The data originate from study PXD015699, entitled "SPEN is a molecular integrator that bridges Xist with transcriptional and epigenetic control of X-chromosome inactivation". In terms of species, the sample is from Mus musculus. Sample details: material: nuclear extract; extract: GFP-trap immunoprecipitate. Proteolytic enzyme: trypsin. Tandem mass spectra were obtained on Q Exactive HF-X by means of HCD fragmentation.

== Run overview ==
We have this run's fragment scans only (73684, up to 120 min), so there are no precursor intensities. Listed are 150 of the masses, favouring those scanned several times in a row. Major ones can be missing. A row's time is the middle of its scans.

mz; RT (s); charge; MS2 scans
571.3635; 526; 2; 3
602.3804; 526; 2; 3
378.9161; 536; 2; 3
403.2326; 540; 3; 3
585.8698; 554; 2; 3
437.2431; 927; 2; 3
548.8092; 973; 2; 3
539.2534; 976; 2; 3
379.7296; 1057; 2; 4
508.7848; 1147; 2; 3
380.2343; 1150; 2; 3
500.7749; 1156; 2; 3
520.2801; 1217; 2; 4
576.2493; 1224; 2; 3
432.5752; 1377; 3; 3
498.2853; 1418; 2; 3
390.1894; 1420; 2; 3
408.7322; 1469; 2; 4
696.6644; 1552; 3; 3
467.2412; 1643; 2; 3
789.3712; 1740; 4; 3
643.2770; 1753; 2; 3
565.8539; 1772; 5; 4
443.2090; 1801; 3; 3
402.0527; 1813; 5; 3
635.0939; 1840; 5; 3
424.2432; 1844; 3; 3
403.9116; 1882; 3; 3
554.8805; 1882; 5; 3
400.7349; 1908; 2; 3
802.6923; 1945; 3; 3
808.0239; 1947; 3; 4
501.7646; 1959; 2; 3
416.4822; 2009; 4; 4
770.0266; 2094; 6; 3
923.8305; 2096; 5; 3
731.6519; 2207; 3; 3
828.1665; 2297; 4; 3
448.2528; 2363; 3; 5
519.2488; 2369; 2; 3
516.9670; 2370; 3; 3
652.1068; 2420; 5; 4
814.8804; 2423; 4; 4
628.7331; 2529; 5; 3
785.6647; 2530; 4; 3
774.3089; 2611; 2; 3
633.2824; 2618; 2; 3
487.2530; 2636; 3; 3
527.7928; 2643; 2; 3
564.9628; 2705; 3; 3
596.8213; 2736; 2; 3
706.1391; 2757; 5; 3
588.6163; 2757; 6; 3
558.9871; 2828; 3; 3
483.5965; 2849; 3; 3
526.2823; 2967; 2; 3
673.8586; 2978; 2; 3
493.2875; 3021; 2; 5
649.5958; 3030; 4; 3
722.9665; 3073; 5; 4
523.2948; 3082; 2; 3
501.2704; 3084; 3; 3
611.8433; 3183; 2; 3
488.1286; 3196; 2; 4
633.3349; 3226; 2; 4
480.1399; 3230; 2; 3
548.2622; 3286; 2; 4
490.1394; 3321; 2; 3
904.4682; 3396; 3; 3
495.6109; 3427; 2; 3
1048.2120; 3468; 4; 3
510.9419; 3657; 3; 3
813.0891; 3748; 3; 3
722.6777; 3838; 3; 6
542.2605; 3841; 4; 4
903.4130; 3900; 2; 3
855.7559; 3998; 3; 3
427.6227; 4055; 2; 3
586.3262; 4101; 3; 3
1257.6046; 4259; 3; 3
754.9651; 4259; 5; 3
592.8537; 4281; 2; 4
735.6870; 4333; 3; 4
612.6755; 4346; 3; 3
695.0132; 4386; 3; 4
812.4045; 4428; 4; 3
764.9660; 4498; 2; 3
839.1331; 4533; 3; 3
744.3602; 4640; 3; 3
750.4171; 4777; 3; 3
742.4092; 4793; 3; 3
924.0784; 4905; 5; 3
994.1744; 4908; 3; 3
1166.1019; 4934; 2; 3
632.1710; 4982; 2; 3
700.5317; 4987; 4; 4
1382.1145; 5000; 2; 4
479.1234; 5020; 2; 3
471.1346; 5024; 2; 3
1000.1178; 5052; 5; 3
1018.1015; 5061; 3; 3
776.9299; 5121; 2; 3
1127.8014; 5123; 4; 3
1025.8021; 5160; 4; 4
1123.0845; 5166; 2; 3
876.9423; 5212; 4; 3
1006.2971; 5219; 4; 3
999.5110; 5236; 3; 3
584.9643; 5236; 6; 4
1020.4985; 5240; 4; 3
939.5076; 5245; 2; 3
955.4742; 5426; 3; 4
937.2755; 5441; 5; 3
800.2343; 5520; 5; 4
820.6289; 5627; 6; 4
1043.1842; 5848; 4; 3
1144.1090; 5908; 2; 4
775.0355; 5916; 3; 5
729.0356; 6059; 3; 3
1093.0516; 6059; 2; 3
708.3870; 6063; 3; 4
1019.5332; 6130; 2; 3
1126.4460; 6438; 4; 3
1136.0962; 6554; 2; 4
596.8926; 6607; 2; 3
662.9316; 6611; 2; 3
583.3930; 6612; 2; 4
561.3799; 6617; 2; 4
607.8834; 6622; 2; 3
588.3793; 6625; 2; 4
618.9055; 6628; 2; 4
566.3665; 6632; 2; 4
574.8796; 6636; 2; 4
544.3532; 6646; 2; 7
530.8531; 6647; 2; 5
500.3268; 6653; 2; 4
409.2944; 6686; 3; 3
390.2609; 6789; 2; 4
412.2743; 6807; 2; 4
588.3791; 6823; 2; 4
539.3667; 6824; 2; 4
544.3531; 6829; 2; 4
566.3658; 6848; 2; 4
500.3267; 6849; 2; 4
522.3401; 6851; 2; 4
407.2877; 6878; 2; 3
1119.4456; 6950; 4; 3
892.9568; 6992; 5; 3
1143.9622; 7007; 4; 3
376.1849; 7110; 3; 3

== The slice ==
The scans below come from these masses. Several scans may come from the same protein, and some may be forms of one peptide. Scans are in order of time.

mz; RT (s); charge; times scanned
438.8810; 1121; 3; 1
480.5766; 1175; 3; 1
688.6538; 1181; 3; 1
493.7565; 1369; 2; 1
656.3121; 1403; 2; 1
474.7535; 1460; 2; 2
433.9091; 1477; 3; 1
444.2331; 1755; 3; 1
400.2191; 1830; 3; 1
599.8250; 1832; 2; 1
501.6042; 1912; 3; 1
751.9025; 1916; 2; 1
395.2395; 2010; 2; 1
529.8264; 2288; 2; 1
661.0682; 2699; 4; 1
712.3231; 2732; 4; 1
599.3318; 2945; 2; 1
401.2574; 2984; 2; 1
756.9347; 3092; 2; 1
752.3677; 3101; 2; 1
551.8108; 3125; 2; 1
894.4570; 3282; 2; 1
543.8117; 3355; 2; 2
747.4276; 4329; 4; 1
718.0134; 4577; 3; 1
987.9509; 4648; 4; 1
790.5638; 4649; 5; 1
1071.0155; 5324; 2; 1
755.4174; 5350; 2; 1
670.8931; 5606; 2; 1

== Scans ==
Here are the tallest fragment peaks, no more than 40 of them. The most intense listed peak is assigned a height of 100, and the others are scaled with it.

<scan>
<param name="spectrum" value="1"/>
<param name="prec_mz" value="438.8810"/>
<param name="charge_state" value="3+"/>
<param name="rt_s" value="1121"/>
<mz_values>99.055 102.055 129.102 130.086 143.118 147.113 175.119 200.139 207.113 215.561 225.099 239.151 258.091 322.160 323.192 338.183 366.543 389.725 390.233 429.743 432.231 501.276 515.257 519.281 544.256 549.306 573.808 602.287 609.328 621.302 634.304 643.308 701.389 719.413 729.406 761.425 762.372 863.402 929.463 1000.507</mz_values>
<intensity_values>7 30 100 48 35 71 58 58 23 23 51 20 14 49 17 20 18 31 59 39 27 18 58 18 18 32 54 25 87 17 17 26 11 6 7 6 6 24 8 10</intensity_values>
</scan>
Ion assignments:
147.113: y1
390.233: y4
519.281: y5
634.304: y6
762.372: y7
863.402: y8
544.256: y10^2
129.102: y1-18
130.086: y1-17
501.276: y5-18
200.139: a2
338.183: internal LSH
102.055: E immonium
ID: NLSHTQDEGSVK
Conf.: firm
Could also be: -

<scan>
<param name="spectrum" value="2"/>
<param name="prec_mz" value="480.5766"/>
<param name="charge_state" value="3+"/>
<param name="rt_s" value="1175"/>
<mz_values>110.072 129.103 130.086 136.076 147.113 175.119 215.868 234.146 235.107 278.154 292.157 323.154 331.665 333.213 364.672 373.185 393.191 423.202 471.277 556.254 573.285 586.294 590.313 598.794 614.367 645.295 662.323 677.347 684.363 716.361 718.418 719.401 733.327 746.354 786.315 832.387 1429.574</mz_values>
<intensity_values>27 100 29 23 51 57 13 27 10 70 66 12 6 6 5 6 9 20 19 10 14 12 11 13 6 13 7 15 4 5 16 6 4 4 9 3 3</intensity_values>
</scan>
Ion assignments:
147.113: y1
234.146: y2
333.213: y3
590.313: y5
677.347: y6
662.323: b5
331.665: b5^2
129.103: y1-18
130.086: y1-17
573.285: y5-17
645.295: b5-17
323.154: b5-17^2
746.354: b6-17
373.185: b6-18^2
832.387: b7-18
ID: KRFDDTSQEVSK
Conf.: firm
Could also be: -

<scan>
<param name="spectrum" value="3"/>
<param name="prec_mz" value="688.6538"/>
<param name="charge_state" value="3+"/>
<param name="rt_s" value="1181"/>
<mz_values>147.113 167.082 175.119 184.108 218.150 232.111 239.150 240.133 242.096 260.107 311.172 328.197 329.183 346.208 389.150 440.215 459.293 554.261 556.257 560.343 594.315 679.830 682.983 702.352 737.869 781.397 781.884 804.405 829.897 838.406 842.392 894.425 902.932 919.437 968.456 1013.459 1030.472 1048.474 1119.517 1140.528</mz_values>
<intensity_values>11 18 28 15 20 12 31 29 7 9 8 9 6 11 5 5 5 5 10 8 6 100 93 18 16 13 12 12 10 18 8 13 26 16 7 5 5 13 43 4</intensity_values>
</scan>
Ion assignments:
175.119: y1
594.315: y11^2
702.352: y13^2
737.869: y14^2
781.397: y15^2
838.406: y16^2
902.932: y17^2
968.456: y18^2
260.107: b2
389.150: b3
829.897: y16-17^2
894.425: y17-17^2
242.096: b2-18
232.111: a2
682.983: prec-17^3
ID: QMENSASESASARPSRAER
Conf.: good
Could also be: -
Probably mixed in: QKAEDDETLQAK (2+, m/z 688.34): y1 147.113, y2 218.150, b3 328.197, y3 346.208, y4 459.293, y5 560.343, y8 919.437, b9 1030.472, y9 1048.474, y10 1119.517

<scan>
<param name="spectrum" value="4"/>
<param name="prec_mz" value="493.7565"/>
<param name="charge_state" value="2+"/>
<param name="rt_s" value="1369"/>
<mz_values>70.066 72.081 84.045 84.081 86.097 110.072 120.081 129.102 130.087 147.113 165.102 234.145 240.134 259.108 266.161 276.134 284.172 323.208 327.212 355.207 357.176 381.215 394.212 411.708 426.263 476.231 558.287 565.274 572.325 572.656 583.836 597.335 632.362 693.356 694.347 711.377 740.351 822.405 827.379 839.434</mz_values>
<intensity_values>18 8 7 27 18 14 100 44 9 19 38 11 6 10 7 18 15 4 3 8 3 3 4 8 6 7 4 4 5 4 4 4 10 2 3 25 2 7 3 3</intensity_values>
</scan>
Ion assignments:
147.113: y1
284.172: y2
355.207: y3
597.335: y5
711.377: y6
839.434: y7
276.134: b2
129.102: y1-18
130.087: y1-17
266.161: y2-18
694.347: y6-17
411.708: y7-17^2
259.108: b2-17
357.176: internal NEL
84.045: E-18 immonium
84.081: K-17 immonium
86.097: L/I immonium
110.072: H immonium
120.081: F immonium
ID: FQNELAHK
Conf.: firm
Could also be: -

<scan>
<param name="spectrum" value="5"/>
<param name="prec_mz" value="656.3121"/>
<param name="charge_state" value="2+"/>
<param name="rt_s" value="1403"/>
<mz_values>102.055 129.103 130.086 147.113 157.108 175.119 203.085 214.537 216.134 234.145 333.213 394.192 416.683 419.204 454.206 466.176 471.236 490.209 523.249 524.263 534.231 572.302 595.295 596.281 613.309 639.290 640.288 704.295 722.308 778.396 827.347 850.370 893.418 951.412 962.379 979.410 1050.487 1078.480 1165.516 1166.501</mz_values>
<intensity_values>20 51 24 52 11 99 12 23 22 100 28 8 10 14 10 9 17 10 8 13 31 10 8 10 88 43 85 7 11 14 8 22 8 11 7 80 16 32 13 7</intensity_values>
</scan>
Relative to scan 2, this peptide measures about 128.10 Da lighter. Recurring here: scan 2's y1, y2 and y3. Moved by the same mass: that scan's b5 to 534.231 (b4 here).
Ion assignments:
147.113: y1
234.145: y2
333.213: y3
778.396: y7
893.418: y8
419.204: b3
534.231: b4
722.308: b6
850.370: b7
979.410: b8
490.209: b8^2
1078.480: b9
1165.516: b10
129.103: y1-18
130.086: y1-17
216.134: y2-18
572.302: y5-18
704.295: b6-18
416.683: b7-18^2
962.379: b8-17
951.412: a8
1050.487: a9
102.055: E immonium
ID: RFDDTSQEVSK
Conf.: firm
Could also be: -

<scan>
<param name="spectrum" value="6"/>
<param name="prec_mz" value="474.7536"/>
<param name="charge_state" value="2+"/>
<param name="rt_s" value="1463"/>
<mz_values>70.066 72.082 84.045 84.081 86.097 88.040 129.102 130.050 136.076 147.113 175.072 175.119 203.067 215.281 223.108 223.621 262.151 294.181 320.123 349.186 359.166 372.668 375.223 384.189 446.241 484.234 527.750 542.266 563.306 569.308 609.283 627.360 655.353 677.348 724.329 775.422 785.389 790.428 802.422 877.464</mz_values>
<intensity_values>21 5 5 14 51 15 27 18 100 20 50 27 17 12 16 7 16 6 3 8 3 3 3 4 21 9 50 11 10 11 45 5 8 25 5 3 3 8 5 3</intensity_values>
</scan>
Ion assignments:
147.113: y1
375.223: y3
563.306: y5
677.348: y6
790.428: y7
877.464: y8
129.102: y1-18
72.082: V immonium
84.045: E-18 immonium
84.081: K-17 immonium
86.097: L/I immonium
ID: ASLNSTVEK
Conf.: firm
Could also be: -

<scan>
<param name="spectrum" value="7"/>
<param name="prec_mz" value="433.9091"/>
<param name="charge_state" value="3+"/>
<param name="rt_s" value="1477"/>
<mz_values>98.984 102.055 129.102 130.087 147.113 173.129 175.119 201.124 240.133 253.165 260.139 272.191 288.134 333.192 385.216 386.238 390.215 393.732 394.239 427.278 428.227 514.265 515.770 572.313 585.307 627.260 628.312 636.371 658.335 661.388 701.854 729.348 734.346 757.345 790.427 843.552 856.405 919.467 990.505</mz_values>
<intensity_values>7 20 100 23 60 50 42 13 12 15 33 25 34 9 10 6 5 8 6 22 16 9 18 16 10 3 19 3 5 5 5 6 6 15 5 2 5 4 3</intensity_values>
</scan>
Ion assignments:
175.119: y1
272.191: y4^2
393.732: y6^2
515.770: y8^2
385.216: b3
514.265: b4
628.312: b5
757.345: b6
856.405: b7
427.278: y3-17
585.307: y9-17^2
253.165: b2-17
729.348: a6
428.227: prec-17^3
102.055: E immonium
ID: LRDENEVLRR
Conf.: firm
Could also be: -

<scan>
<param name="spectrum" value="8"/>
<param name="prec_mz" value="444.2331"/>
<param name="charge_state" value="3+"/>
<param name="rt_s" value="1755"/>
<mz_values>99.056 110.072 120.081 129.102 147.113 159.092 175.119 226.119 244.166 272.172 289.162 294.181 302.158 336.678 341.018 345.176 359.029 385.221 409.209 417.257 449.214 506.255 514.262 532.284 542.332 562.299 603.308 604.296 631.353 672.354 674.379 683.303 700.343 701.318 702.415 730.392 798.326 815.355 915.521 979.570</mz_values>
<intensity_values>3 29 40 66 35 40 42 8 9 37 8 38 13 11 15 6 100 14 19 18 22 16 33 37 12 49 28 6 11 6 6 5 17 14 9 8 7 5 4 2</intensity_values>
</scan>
Ion assignments:
175.119: y1
289.162: y2
417.257: y3
532.284: y4
631.353: y5
385.221: b3
514.262: b4
700.343: b5
449.214: b7-17^2
159.092: W immonium
ID: RLDEWVDKNR
Conf.: firm
Could also be: -

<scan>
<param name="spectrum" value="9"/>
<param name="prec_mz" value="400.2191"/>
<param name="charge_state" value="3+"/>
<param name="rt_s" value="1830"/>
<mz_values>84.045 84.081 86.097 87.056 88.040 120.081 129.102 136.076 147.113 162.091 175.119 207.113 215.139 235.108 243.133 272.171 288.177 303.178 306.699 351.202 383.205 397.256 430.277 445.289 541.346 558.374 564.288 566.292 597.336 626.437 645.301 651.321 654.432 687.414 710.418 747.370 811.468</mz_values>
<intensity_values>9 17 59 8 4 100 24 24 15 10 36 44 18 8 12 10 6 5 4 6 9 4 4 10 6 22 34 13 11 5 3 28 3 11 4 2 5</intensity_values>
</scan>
Ion assignments:
147.113: y1
397.256: y3
597.336: y5
710.418: y6
811.468: y7
129.102: y1-18
87.056: a1
84.045: E-18 immonium
84.081: K-17 immonium
86.097: L/I immonium
ID: NSSVTLAEHLK
Conf.: firm
Could also be: -

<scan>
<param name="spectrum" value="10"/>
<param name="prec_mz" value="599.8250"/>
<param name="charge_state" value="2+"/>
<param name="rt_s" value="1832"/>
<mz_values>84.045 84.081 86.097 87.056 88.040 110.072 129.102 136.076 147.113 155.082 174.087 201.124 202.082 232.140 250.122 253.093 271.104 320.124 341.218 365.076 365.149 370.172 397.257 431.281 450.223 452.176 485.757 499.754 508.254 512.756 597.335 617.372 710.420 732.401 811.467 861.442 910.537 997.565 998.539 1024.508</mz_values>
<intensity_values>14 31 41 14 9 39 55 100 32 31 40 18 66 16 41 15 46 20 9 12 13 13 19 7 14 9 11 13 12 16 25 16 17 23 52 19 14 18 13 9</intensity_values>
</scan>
Same neutral mass as scan 9, at another charge and at about the same time. The peaks in common include that scan's y1, y3, y5, y6 and y7.
Ion assignments:
147.113: y1
397.257: y3
597.335: y5
710.420: y6
811.467: y7
910.537: y8
997.565: y9
202.082: b2
129.102: y1-18
271.104: b3-18
370.172: b4-18
87.056: a1
174.087: a2
201.124: internal VT
84.045: E-18 immonium
84.081: K-17 immonium
86.097: L/I immonium
110.072: H immonium
ID: NSSVTLAEHLK
Conf.: firm
Could also be: -

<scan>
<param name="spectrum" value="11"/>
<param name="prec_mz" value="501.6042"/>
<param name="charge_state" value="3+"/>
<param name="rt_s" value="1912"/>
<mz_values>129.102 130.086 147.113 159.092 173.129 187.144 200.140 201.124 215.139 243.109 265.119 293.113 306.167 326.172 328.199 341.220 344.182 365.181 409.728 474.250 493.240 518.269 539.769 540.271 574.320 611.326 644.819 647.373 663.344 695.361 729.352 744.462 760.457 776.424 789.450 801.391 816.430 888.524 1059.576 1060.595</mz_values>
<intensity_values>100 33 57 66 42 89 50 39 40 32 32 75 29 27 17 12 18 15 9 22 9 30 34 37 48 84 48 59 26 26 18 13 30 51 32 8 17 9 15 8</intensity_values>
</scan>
Ion assignments:
147.113: y1
574.320: y6
789.450: y8
888.524: y9
1059.576: y11
695.361: y14^2
201.124: b2
801.391: b8
129.102: y1-18
130.086: y1-17
173.129: a2
159.092: W immonium
ID: LSGWGNVSKPAGTTK
Conf.: firm
Could also be: -

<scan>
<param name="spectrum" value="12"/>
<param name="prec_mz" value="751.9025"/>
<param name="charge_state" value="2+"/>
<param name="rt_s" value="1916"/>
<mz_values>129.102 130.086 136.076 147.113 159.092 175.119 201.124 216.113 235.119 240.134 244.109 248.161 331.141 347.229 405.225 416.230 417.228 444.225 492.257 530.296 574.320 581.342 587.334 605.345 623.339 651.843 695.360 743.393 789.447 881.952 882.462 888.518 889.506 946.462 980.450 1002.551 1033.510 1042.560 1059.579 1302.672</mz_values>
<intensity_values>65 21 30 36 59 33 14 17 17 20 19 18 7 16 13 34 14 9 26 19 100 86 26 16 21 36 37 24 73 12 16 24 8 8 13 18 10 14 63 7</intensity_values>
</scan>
Same neutral mass as scan 11, at another charge and at about the same time. Recurring here: that scan's b2, y1, y6, y8, y9, y11 and y14^2.
Ion assignments:
147.113: y1
248.161: y2
574.320: y6
789.447: y8
888.518: y9
1002.551: y10
1059.579: y11
530.296: y11^2
623.339: y12^2
1302.672: y13
651.843: y13^2
695.360: y14^2
201.124: b2
444.225: b4
129.102: y1-18
130.086: y1-17
1042.560: y11-17
240.134: b3-18
416.230: a4
743.393: prec-17^2
216.113: internal GW-28
244.109: internal GW
331.141: internal SGW
159.092: W immonium
ID: LSGWGNVSKPAGTTK
Conf.: firm
Could also be: -

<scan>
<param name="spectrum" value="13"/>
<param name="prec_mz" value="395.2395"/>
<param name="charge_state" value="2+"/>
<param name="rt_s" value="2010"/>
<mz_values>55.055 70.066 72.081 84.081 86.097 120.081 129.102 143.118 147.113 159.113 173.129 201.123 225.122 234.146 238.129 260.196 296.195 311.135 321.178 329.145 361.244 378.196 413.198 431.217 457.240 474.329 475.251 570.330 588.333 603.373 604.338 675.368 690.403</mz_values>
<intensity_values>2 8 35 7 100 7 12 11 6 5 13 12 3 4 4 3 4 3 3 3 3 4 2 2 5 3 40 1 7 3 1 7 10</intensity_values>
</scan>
Ion assignments:
147.113: y1
260.196: y2
361.244: y3
474.329: y4
603.373: y5
690.403: y6
129.102: y1-18
159.113: a2
431.217: internal SELT
72.081: V immonium
84.081: K-17 immonium
86.097: L/I immonium
ID: VSELTLK
Conf.: firm
Could also be: -

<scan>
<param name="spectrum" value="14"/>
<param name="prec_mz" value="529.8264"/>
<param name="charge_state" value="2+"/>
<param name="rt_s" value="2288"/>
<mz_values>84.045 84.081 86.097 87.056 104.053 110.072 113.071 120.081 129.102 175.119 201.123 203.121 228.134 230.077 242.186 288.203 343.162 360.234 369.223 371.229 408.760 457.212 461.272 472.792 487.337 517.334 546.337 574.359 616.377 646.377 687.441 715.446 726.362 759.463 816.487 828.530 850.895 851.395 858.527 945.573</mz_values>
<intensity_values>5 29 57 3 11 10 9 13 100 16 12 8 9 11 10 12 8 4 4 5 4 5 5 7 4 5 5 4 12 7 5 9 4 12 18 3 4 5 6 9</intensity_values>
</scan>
Ion assignments:
517.334: y4
646.377: y5
759.463: y6
858.527: y7
201.123: b2
129.102: y1-18
371.229: y6-18^2
84.045: E-18 immonium
84.081: K-17 immonium
86.097: L/I immonium
ID: ISVLEIKEK
Conf.: firm
Could also be: -
Probably mixed in: NDLVEALKR (2+, m/z 529.30): y1 175.119, b2 230.077, b3 343.162, y4 487.337, y5 616.377, y6 715.446, y7 828.530

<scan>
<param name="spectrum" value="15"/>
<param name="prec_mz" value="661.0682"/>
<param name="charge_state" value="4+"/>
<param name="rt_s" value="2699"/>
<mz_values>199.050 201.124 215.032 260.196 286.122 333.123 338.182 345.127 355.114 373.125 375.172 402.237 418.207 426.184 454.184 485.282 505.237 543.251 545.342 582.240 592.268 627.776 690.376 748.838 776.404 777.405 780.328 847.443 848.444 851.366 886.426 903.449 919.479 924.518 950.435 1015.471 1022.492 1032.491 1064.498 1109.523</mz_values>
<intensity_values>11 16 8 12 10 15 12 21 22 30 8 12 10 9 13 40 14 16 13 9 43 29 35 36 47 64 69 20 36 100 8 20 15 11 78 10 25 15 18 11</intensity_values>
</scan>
Ion assignments:
545.342: y4
903.449: y7
1032.491: y8
543.251: b4
627.776: b10^2
748.838: b12^2
886.426: y7-17
1015.471: y8-17
ID: EQREPHSFQDLEIENEDLREK
Conf.: good
Could also be: -

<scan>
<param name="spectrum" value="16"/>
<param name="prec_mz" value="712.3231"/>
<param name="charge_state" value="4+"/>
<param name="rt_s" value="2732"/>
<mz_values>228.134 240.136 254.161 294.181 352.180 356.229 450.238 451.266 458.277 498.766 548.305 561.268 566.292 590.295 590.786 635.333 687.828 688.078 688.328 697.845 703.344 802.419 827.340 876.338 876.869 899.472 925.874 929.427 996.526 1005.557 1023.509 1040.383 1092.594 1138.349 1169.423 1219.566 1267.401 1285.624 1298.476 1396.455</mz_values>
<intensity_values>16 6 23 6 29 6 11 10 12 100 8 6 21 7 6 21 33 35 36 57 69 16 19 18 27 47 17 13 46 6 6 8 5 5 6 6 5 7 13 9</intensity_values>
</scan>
Ion assignments: no ion series assigned
ID: unknown

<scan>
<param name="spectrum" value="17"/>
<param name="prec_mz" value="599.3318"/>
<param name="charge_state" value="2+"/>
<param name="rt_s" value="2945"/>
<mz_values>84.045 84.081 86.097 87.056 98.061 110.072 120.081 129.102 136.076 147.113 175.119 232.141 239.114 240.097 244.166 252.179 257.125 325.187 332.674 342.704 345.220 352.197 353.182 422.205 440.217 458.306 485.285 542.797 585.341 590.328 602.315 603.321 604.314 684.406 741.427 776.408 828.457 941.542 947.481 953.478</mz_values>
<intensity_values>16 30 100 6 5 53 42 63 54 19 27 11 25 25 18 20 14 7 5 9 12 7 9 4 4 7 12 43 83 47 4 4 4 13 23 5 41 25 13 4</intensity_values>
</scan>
Ion assignments:
175.119: y1
232.141: y2
458.306: y4
684.406: y6
342.704: y6^2
741.427: y7
828.457: y8
941.542: y9
257.125: b2
239.114: b2-18
240.097: b2-17
352.197: b3-18
353.182: b3-17
440.217: b4-17
590.328: prec-18^2
84.045: E-18 immonium
86.097: L/I immonium
ID: QQISGPELLGR
Conf.: firm
Could also be: -

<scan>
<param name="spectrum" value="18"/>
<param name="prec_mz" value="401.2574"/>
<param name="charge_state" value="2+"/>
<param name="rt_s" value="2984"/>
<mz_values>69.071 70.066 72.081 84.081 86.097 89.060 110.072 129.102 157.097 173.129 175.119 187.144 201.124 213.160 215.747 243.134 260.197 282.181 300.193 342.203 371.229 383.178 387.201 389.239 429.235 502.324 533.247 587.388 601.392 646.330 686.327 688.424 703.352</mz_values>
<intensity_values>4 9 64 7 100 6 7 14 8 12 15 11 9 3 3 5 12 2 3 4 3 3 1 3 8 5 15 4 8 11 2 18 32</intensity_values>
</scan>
Relative to scan 14, the neutral mass is about 257.14 Da lighter. The peaks in common include scan 14's b2. Shifted by that mass: scan 14's y4 to 260.197 (y2 here), y5 to 389.239 (y3 here), y6 to 502.324 (y4 here), y7 to 601.392 (y5 here).
Ion assignments:
260.197: y2
389.239: y3
502.324: y4
601.392: y5
688.424: y6
201.124: b2
300.193: b3
129.102: y1-18
371.229: y3-18
282.181: b3-18
173.129: a2
213.160: internal VL
243.134: internal LE
342.203: internal VLE
429.235: internal SVLE
72.081: V immonium
84.081: K-17 immonium
86.097: L/I immonium
ID: ISVLEIK
Conf.: good
Could also be: -

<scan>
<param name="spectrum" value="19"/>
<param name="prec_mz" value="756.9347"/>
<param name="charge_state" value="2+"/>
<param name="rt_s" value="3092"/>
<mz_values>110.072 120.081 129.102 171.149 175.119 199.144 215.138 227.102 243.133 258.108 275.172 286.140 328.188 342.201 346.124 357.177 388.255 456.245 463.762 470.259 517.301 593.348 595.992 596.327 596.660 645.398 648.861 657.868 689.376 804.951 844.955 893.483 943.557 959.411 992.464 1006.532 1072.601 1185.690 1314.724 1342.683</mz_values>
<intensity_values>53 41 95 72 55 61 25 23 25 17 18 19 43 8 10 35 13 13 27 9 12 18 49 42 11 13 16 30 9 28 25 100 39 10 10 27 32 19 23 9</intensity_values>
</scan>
Ion assignments:
275.172: y3
388.255: y4
517.301: y5
645.398: y6
943.557: y9
1072.601: y10
1185.690: y11
593.348: y11^2
1314.724: y12
657.868: y12^2
199.144: b2
328.188: b3
129.102: y1-18
648.861: y12-18^2
171.149: a2
342.201: internal VEL
ID: VVELEGQLKELGAK
Conf.: firm
Could also be: -

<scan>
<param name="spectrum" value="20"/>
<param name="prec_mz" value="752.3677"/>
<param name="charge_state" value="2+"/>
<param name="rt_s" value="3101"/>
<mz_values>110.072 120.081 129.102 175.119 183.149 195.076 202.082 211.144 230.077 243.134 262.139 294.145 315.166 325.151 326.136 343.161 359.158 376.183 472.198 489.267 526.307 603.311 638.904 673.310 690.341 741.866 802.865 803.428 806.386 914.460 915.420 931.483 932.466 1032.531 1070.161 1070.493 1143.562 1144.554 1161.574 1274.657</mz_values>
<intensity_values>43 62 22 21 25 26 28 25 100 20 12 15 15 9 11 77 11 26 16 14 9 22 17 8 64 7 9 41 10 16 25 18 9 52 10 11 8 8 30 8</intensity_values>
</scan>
Ion assignments:
262.139: y2
376.183: y3
489.267: y4
603.311: y5
690.341: y6
803.428: y7
931.483: y8
1032.531: y9
1161.574: y10
1274.657: y11
230.077: b2
343.161: b3
129.102: y1-18
359.158: y3-17
673.310: y6-17
914.460: y8-17
1143.562: y10-18
1144.554: y10-17
325.151: b3-18
326.136: b3-17
202.082: a2
315.166: a3
243.134: internal LE
ID: NDLETQISNLNDK
Conf.: firm
Could also be: -

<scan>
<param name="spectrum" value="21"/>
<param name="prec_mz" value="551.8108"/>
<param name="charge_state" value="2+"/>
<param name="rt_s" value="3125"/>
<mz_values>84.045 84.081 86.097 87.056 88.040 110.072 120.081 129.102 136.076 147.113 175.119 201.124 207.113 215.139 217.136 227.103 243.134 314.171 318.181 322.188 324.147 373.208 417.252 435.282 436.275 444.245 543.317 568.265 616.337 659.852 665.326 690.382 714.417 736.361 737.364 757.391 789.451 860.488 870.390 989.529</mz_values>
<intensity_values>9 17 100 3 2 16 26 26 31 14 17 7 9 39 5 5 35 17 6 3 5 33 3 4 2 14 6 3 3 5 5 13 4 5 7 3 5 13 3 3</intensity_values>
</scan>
Ion assignments:
147.113: y1
373.208: y3
444.245: y4
543.317: y5
690.382: y6
789.451: y7
860.488: y8
989.529: y9
243.134: b2
314.171: b3
129.102: y1-18
215.139: a2
227.103: internal PE
318.181: internal AVF
417.252: internal AVFV
84.045: E-18 immonium
84.081: K-17 immonium
86.097: L/I immonium
120.081: F immonium
ID: LEAVFVAPEK
Conf.: firm
Could also be: -

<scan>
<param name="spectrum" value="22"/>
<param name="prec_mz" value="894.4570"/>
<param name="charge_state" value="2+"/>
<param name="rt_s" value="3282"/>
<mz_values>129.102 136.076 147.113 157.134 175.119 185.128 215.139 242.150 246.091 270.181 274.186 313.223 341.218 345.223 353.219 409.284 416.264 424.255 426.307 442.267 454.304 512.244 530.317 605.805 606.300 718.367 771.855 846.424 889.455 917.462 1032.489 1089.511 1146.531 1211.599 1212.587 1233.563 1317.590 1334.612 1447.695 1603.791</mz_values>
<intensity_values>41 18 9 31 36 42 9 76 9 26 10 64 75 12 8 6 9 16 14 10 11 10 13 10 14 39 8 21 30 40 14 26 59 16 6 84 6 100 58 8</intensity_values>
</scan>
Ion assignments:
175.119: y1
274.186: y2
345.223: y3
416.264: y4
718.367: y7
846.424: y8
917.462: y9
1032.489: y10
1089.511: y11
1146.531: y12
1233.563: y13
1334.612: y14
1447.695: y15
1603.791: y17
185.128: b2
242.150: b3
341.218: b4
454.304: b5
1317.590: y14-17
157.134: a2
313.223: a4
426.307: a5
215.139: internal LT
246.091: internal MN
270.181: internal IGV
ID: AIGVLTSGGDAQGMNAAVR
Conf.: firm
Could also be: -

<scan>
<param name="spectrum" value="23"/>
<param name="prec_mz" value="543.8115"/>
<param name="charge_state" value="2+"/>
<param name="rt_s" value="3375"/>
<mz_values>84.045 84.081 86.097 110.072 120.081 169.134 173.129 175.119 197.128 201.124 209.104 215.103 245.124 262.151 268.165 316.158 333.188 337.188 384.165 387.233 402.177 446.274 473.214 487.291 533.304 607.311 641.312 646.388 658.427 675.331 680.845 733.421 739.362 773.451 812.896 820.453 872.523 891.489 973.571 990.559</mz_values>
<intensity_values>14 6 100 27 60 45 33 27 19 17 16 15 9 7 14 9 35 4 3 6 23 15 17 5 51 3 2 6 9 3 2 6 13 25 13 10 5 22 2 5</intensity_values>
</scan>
Ion assignments:
175.119: y1
658.427: y5
773.451: y6
387.233: y6^2
872.523: y7
973.571: y8
487.291: y8^2
215.103: b2
84.045: E-18 immonium
84.081: K-17 immonium
86.097: L/I immonium
ID: (+42.01)-ATVDLEKLR
Conf.: firm
Could also be: -
Probably mixed in: TYHAPAQQLTHTQFPVASSISLASR (5+, m/z 543.08): y2 262.151, y3 333.188, b3 402.177, y4 446.274, b4 473.214, y5 533.304, y6 646.388, y7 733.421, y8 820.453, y9 891.489, y10 990.559

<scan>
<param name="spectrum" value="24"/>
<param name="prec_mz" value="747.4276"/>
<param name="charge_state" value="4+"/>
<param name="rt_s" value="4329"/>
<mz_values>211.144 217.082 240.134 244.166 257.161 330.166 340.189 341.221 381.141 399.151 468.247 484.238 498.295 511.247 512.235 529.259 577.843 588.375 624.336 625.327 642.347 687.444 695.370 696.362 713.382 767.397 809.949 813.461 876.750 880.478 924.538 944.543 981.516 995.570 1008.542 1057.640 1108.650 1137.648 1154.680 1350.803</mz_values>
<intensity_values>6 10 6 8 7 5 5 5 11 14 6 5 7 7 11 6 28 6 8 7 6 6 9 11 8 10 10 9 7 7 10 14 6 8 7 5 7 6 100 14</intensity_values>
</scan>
Ion assignments:
588.375: y5
687.444: y6
944.543: y8
1057.640: y9
1154.680: y10
577.843: y10^2
1350.803: y12
924.538: y16^2
1137.648: y20^2
529.259: b5
642.347: b6
713.382: b7
399.151: b4-17
511.247: b5-18
512.235: b5-17
624.336: b6-18
625.327: b6-17
695.370: b7-18
696.362: b7-17
767.397: b8-17
809.949: b15-18^2
211.144: internal PL
217.082: internal SE
257.161: internal QK
330.166: internal SEI
340.189: internal PLE
341.221: internal NLL
468.247: internal PLEQ
ID: QASEILAAQNLLQKQPVPLEQVEALKK
Conf.: good
Could also be: -

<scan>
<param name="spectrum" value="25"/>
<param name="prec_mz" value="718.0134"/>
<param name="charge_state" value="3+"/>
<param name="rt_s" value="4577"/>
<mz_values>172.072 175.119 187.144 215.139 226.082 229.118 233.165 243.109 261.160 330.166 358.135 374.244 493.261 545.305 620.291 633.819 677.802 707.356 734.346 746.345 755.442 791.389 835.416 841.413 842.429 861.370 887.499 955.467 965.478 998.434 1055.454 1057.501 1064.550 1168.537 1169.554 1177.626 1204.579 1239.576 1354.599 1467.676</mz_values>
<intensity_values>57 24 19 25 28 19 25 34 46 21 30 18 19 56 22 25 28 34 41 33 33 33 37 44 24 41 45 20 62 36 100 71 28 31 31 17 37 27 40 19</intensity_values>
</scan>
Ion assignments:
175.119: y1
746.345: y6
861.370: y7
998.434: y8
1055.454: y9
1168.537: y10
1239.576: y11
620.291: y11^2
1354.599: y12
677.802: y12^2
1467.676: y13
734.346: y13^2
841.413: y15^2
955.467: y17^2
172.072: b2
243.109: b3
358.135: b4
226.082: b3-17
187.144: internal LT-28
215.139: internal LT
229.118: internal DL
330.166: internal DLT
ID: NGADLTLLDALGHDSSYYAR
Conf.: firm
Could also be: -

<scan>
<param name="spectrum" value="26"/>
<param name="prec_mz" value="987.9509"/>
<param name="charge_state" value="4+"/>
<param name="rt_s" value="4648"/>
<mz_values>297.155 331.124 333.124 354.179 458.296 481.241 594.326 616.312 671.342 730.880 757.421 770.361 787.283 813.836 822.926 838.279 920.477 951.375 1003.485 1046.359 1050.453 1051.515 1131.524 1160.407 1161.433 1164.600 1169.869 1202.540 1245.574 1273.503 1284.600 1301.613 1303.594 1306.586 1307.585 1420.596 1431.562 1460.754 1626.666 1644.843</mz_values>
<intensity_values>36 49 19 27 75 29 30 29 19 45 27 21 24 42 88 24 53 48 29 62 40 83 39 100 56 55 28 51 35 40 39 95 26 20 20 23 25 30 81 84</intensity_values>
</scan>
Ion assignments:
787.283: y7
1046.359: y10
1160.407: y11
1273.503: y12
1626.666: y15
813.836: y15^2
1306.586: y23^2
331.124: b3
671.342: b6
354.179: internal PQQ
ID: NTDLNLLEWTHYSMKPHEIPQQLNGSDCGM(+15.99)FT(-18.01)CK
Conf.: speculative
Could also be: -

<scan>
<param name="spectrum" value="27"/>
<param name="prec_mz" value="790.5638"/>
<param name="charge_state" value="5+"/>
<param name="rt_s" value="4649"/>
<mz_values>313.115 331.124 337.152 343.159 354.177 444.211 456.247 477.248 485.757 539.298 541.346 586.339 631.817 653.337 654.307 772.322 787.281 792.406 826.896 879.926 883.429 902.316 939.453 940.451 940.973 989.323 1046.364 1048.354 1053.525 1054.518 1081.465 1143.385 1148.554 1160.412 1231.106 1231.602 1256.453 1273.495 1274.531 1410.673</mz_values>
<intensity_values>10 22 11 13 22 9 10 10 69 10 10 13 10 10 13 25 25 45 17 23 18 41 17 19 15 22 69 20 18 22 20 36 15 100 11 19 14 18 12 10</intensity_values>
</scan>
Ion assignments:
787.281: y7
902.316: y8
1046.364: y10
1160.412: y11
1273.495: y12
331.124: b3
444.211: b4
1143.385: y11-17
1256.453: y12-17
313.115: b3-18
654.307: b6-17
343.159: internal DLN
354.177: internal PQQ
ID: NTDLNLLEWTHYSMKPHEIPQQLNGSDCGM(+15.99)FT(-18.01)CK
Conf.: speculative
Could also be: -

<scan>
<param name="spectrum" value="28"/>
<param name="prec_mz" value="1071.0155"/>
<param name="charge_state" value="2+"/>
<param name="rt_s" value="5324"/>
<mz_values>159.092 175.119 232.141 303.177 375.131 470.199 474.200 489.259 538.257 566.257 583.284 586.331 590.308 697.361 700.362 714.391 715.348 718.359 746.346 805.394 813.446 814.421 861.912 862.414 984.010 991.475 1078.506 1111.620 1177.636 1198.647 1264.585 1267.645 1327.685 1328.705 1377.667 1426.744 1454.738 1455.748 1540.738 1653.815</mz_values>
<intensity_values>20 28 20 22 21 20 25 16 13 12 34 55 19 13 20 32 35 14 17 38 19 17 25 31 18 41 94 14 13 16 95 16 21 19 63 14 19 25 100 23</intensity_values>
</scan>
Ion assignments:
175.119: y1
232.141: y2
303.177: y3
489.259: y4
590.308: y5
718.359: y6
805.394: y7
991.475: y8
1078.506: y9
1264.585: y10
1377.667: y11
1540.738: y12
1653.815: y13
470.199: b6-18
583.284: b7-18
746.346: b8-18
159.092: W immonium
ID: GSGQGTIYLWSWSQTWAGR
Conf.: firm
Could also be: -

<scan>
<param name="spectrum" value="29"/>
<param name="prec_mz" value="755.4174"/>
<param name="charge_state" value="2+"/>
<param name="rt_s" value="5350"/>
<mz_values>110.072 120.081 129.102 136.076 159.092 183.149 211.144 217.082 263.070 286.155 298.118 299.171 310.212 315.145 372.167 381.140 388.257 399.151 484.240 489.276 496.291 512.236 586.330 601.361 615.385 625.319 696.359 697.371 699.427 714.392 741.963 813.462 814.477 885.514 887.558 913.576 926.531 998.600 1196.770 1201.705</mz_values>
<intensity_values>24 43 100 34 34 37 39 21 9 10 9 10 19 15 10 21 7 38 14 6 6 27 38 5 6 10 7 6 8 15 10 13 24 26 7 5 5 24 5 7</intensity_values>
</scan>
Ion assignments:
388.257: y3
615.385: y5
814.477: y7
885.514: y8
998.600: y9
399.151: b4
512.236: b5
625.319: b6
696.359: b7
129.102: y1-18
381.140: b4-18
484.240: a5
ID: (-17.03)-QASEILAAQNLLQK
Conf.: good
Could also be: -

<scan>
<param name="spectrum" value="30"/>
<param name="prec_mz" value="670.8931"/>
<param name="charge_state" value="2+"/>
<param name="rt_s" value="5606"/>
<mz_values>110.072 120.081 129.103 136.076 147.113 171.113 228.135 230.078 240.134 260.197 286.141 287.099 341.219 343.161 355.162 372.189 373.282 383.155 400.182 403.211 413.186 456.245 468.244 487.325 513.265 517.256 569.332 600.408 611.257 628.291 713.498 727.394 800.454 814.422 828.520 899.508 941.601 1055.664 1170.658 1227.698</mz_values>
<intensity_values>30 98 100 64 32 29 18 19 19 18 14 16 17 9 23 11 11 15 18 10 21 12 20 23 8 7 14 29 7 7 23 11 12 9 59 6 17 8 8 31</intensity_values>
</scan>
Ion assignments:
147.113: y1
260.197: y2
373.282: y3
487.325: y4
600.408: y5
713.498: y6
828.520: y7
941.601: y8
1227.698: y11
171.113: b2
286.141: b3
400.182: b4
513.265: b5
628.291: b6
129.103: y1-18
383.155: b4-17
372.189: a4
287.099: internal GDN
341.219: internal ILN
343.161: internal DNL
456.245: internal NLDI
ID: IGDNLDILNLLK
Conf.: firm
Could also be: -

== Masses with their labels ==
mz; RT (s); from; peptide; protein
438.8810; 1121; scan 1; NLSHTQDEGSVK; Uaca
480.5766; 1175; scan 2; KRFDDTSQEVSK; Uaca
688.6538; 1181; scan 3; QMENSASESASARPSRAER; Rlim
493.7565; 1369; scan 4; FQNELAHK; Uaca
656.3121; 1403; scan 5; RFDDTSQEVSK; Uaca
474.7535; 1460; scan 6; ASLNSTVEK; Uaca
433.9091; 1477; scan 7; LRDENEVLRR; Uaca
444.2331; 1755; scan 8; RLDEWVDKNR; Kat8
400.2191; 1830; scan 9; NSSVTLAEHLK; Uaca
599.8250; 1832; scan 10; NSSVTLAEHLK; Uaca
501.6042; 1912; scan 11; LSGWGNVSKPAGTTK; Gigyf2
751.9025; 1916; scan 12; LSGWGNVSKPAGTTK; Gigyf2
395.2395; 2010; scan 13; VSELTLK; Uaca
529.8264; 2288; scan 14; ISVLEIKEK; Senp2
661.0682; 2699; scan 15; EQREPHSFQDLEIENEDLREK; Uaca
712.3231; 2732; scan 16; unlabelled; -
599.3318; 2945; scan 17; QQISGPELLGR; Rlim
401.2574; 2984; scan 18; ISVLEIK; Senp2 (or a close relative)
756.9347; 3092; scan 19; VVELEGQLKELGAK; Uaca
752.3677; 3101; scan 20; NDLETQISNLNDK; Uaca
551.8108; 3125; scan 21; LEAVFVAPEK; Uaca
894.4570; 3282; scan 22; AIGVLTSGGDAQGMNAAVR; Pfkl (or a close relative)
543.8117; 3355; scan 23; (+42.01)-ATVDLEKLR; Pfkl
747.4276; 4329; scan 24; QASEILAAQNLLQKQPVPLEQVEALKK; Uaca
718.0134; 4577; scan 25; NGADLTLLDALGHDSSYYAR; Uaca
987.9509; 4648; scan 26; NTDLNLLEWTHYSMKPHEIPQQLNGSDCGM(+15.99)FT(-18.01)CK (only a guess); Senp2, if the peptide is right
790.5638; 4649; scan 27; NTDLNLLEWTHYSMKPHEIPQQLNGSDCGM(+15.99)FT(-18.01)CK (only a guess); Senp2, if the peptide is right
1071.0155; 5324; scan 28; GSGQGTIYLWSWSQTWAGR; LRWD1
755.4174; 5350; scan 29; (-17.03)-QASEILAAQNLLQK; Uaca
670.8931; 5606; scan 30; IGDNLDILNLLK; Uaca

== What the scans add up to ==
- Scans 1, 2, 4, 5, 6, 7, 9, 10, 13, 15, 19, 20, 21, 24, 25, 29 and 30: 16 peptides of Uveal autoantigen with coiled-coil domains and ankyrin repeats (Uaca, Q8CGB3). These scans cover residues 224-255, 278-289, 294-314, 468-475, 614-627, 707-713, 801-810, 872-880, 890-911, 1098-1124, 1163-1173 and 1236-1248 of its 1411 residues.
- Scans 3 and 17: 2 peptides of E3 ubiquitin-protein ligase RLIM (Rlim, Q9WTV7). These scans cover residues 174-192 and 266-276 of its 600 residues.
- Scans 14 and 18: 2 peptides of Sentrin-specific protease 2 (Senp2, Q91ZX6). These scans cover residues 342-350 of its 588 residues. 1 of the peptides could also come from a close relative. Scans 26 and 27 may belong here too.
- Scans 22 and 23: 2 peptides of ATP-dependent 6-phosphofructokinase, liver type (Pfkl, P12382). These scans cover residues 2-10 and 17-35 of its 780 residues. 1 of the peptides could also come from a close relative.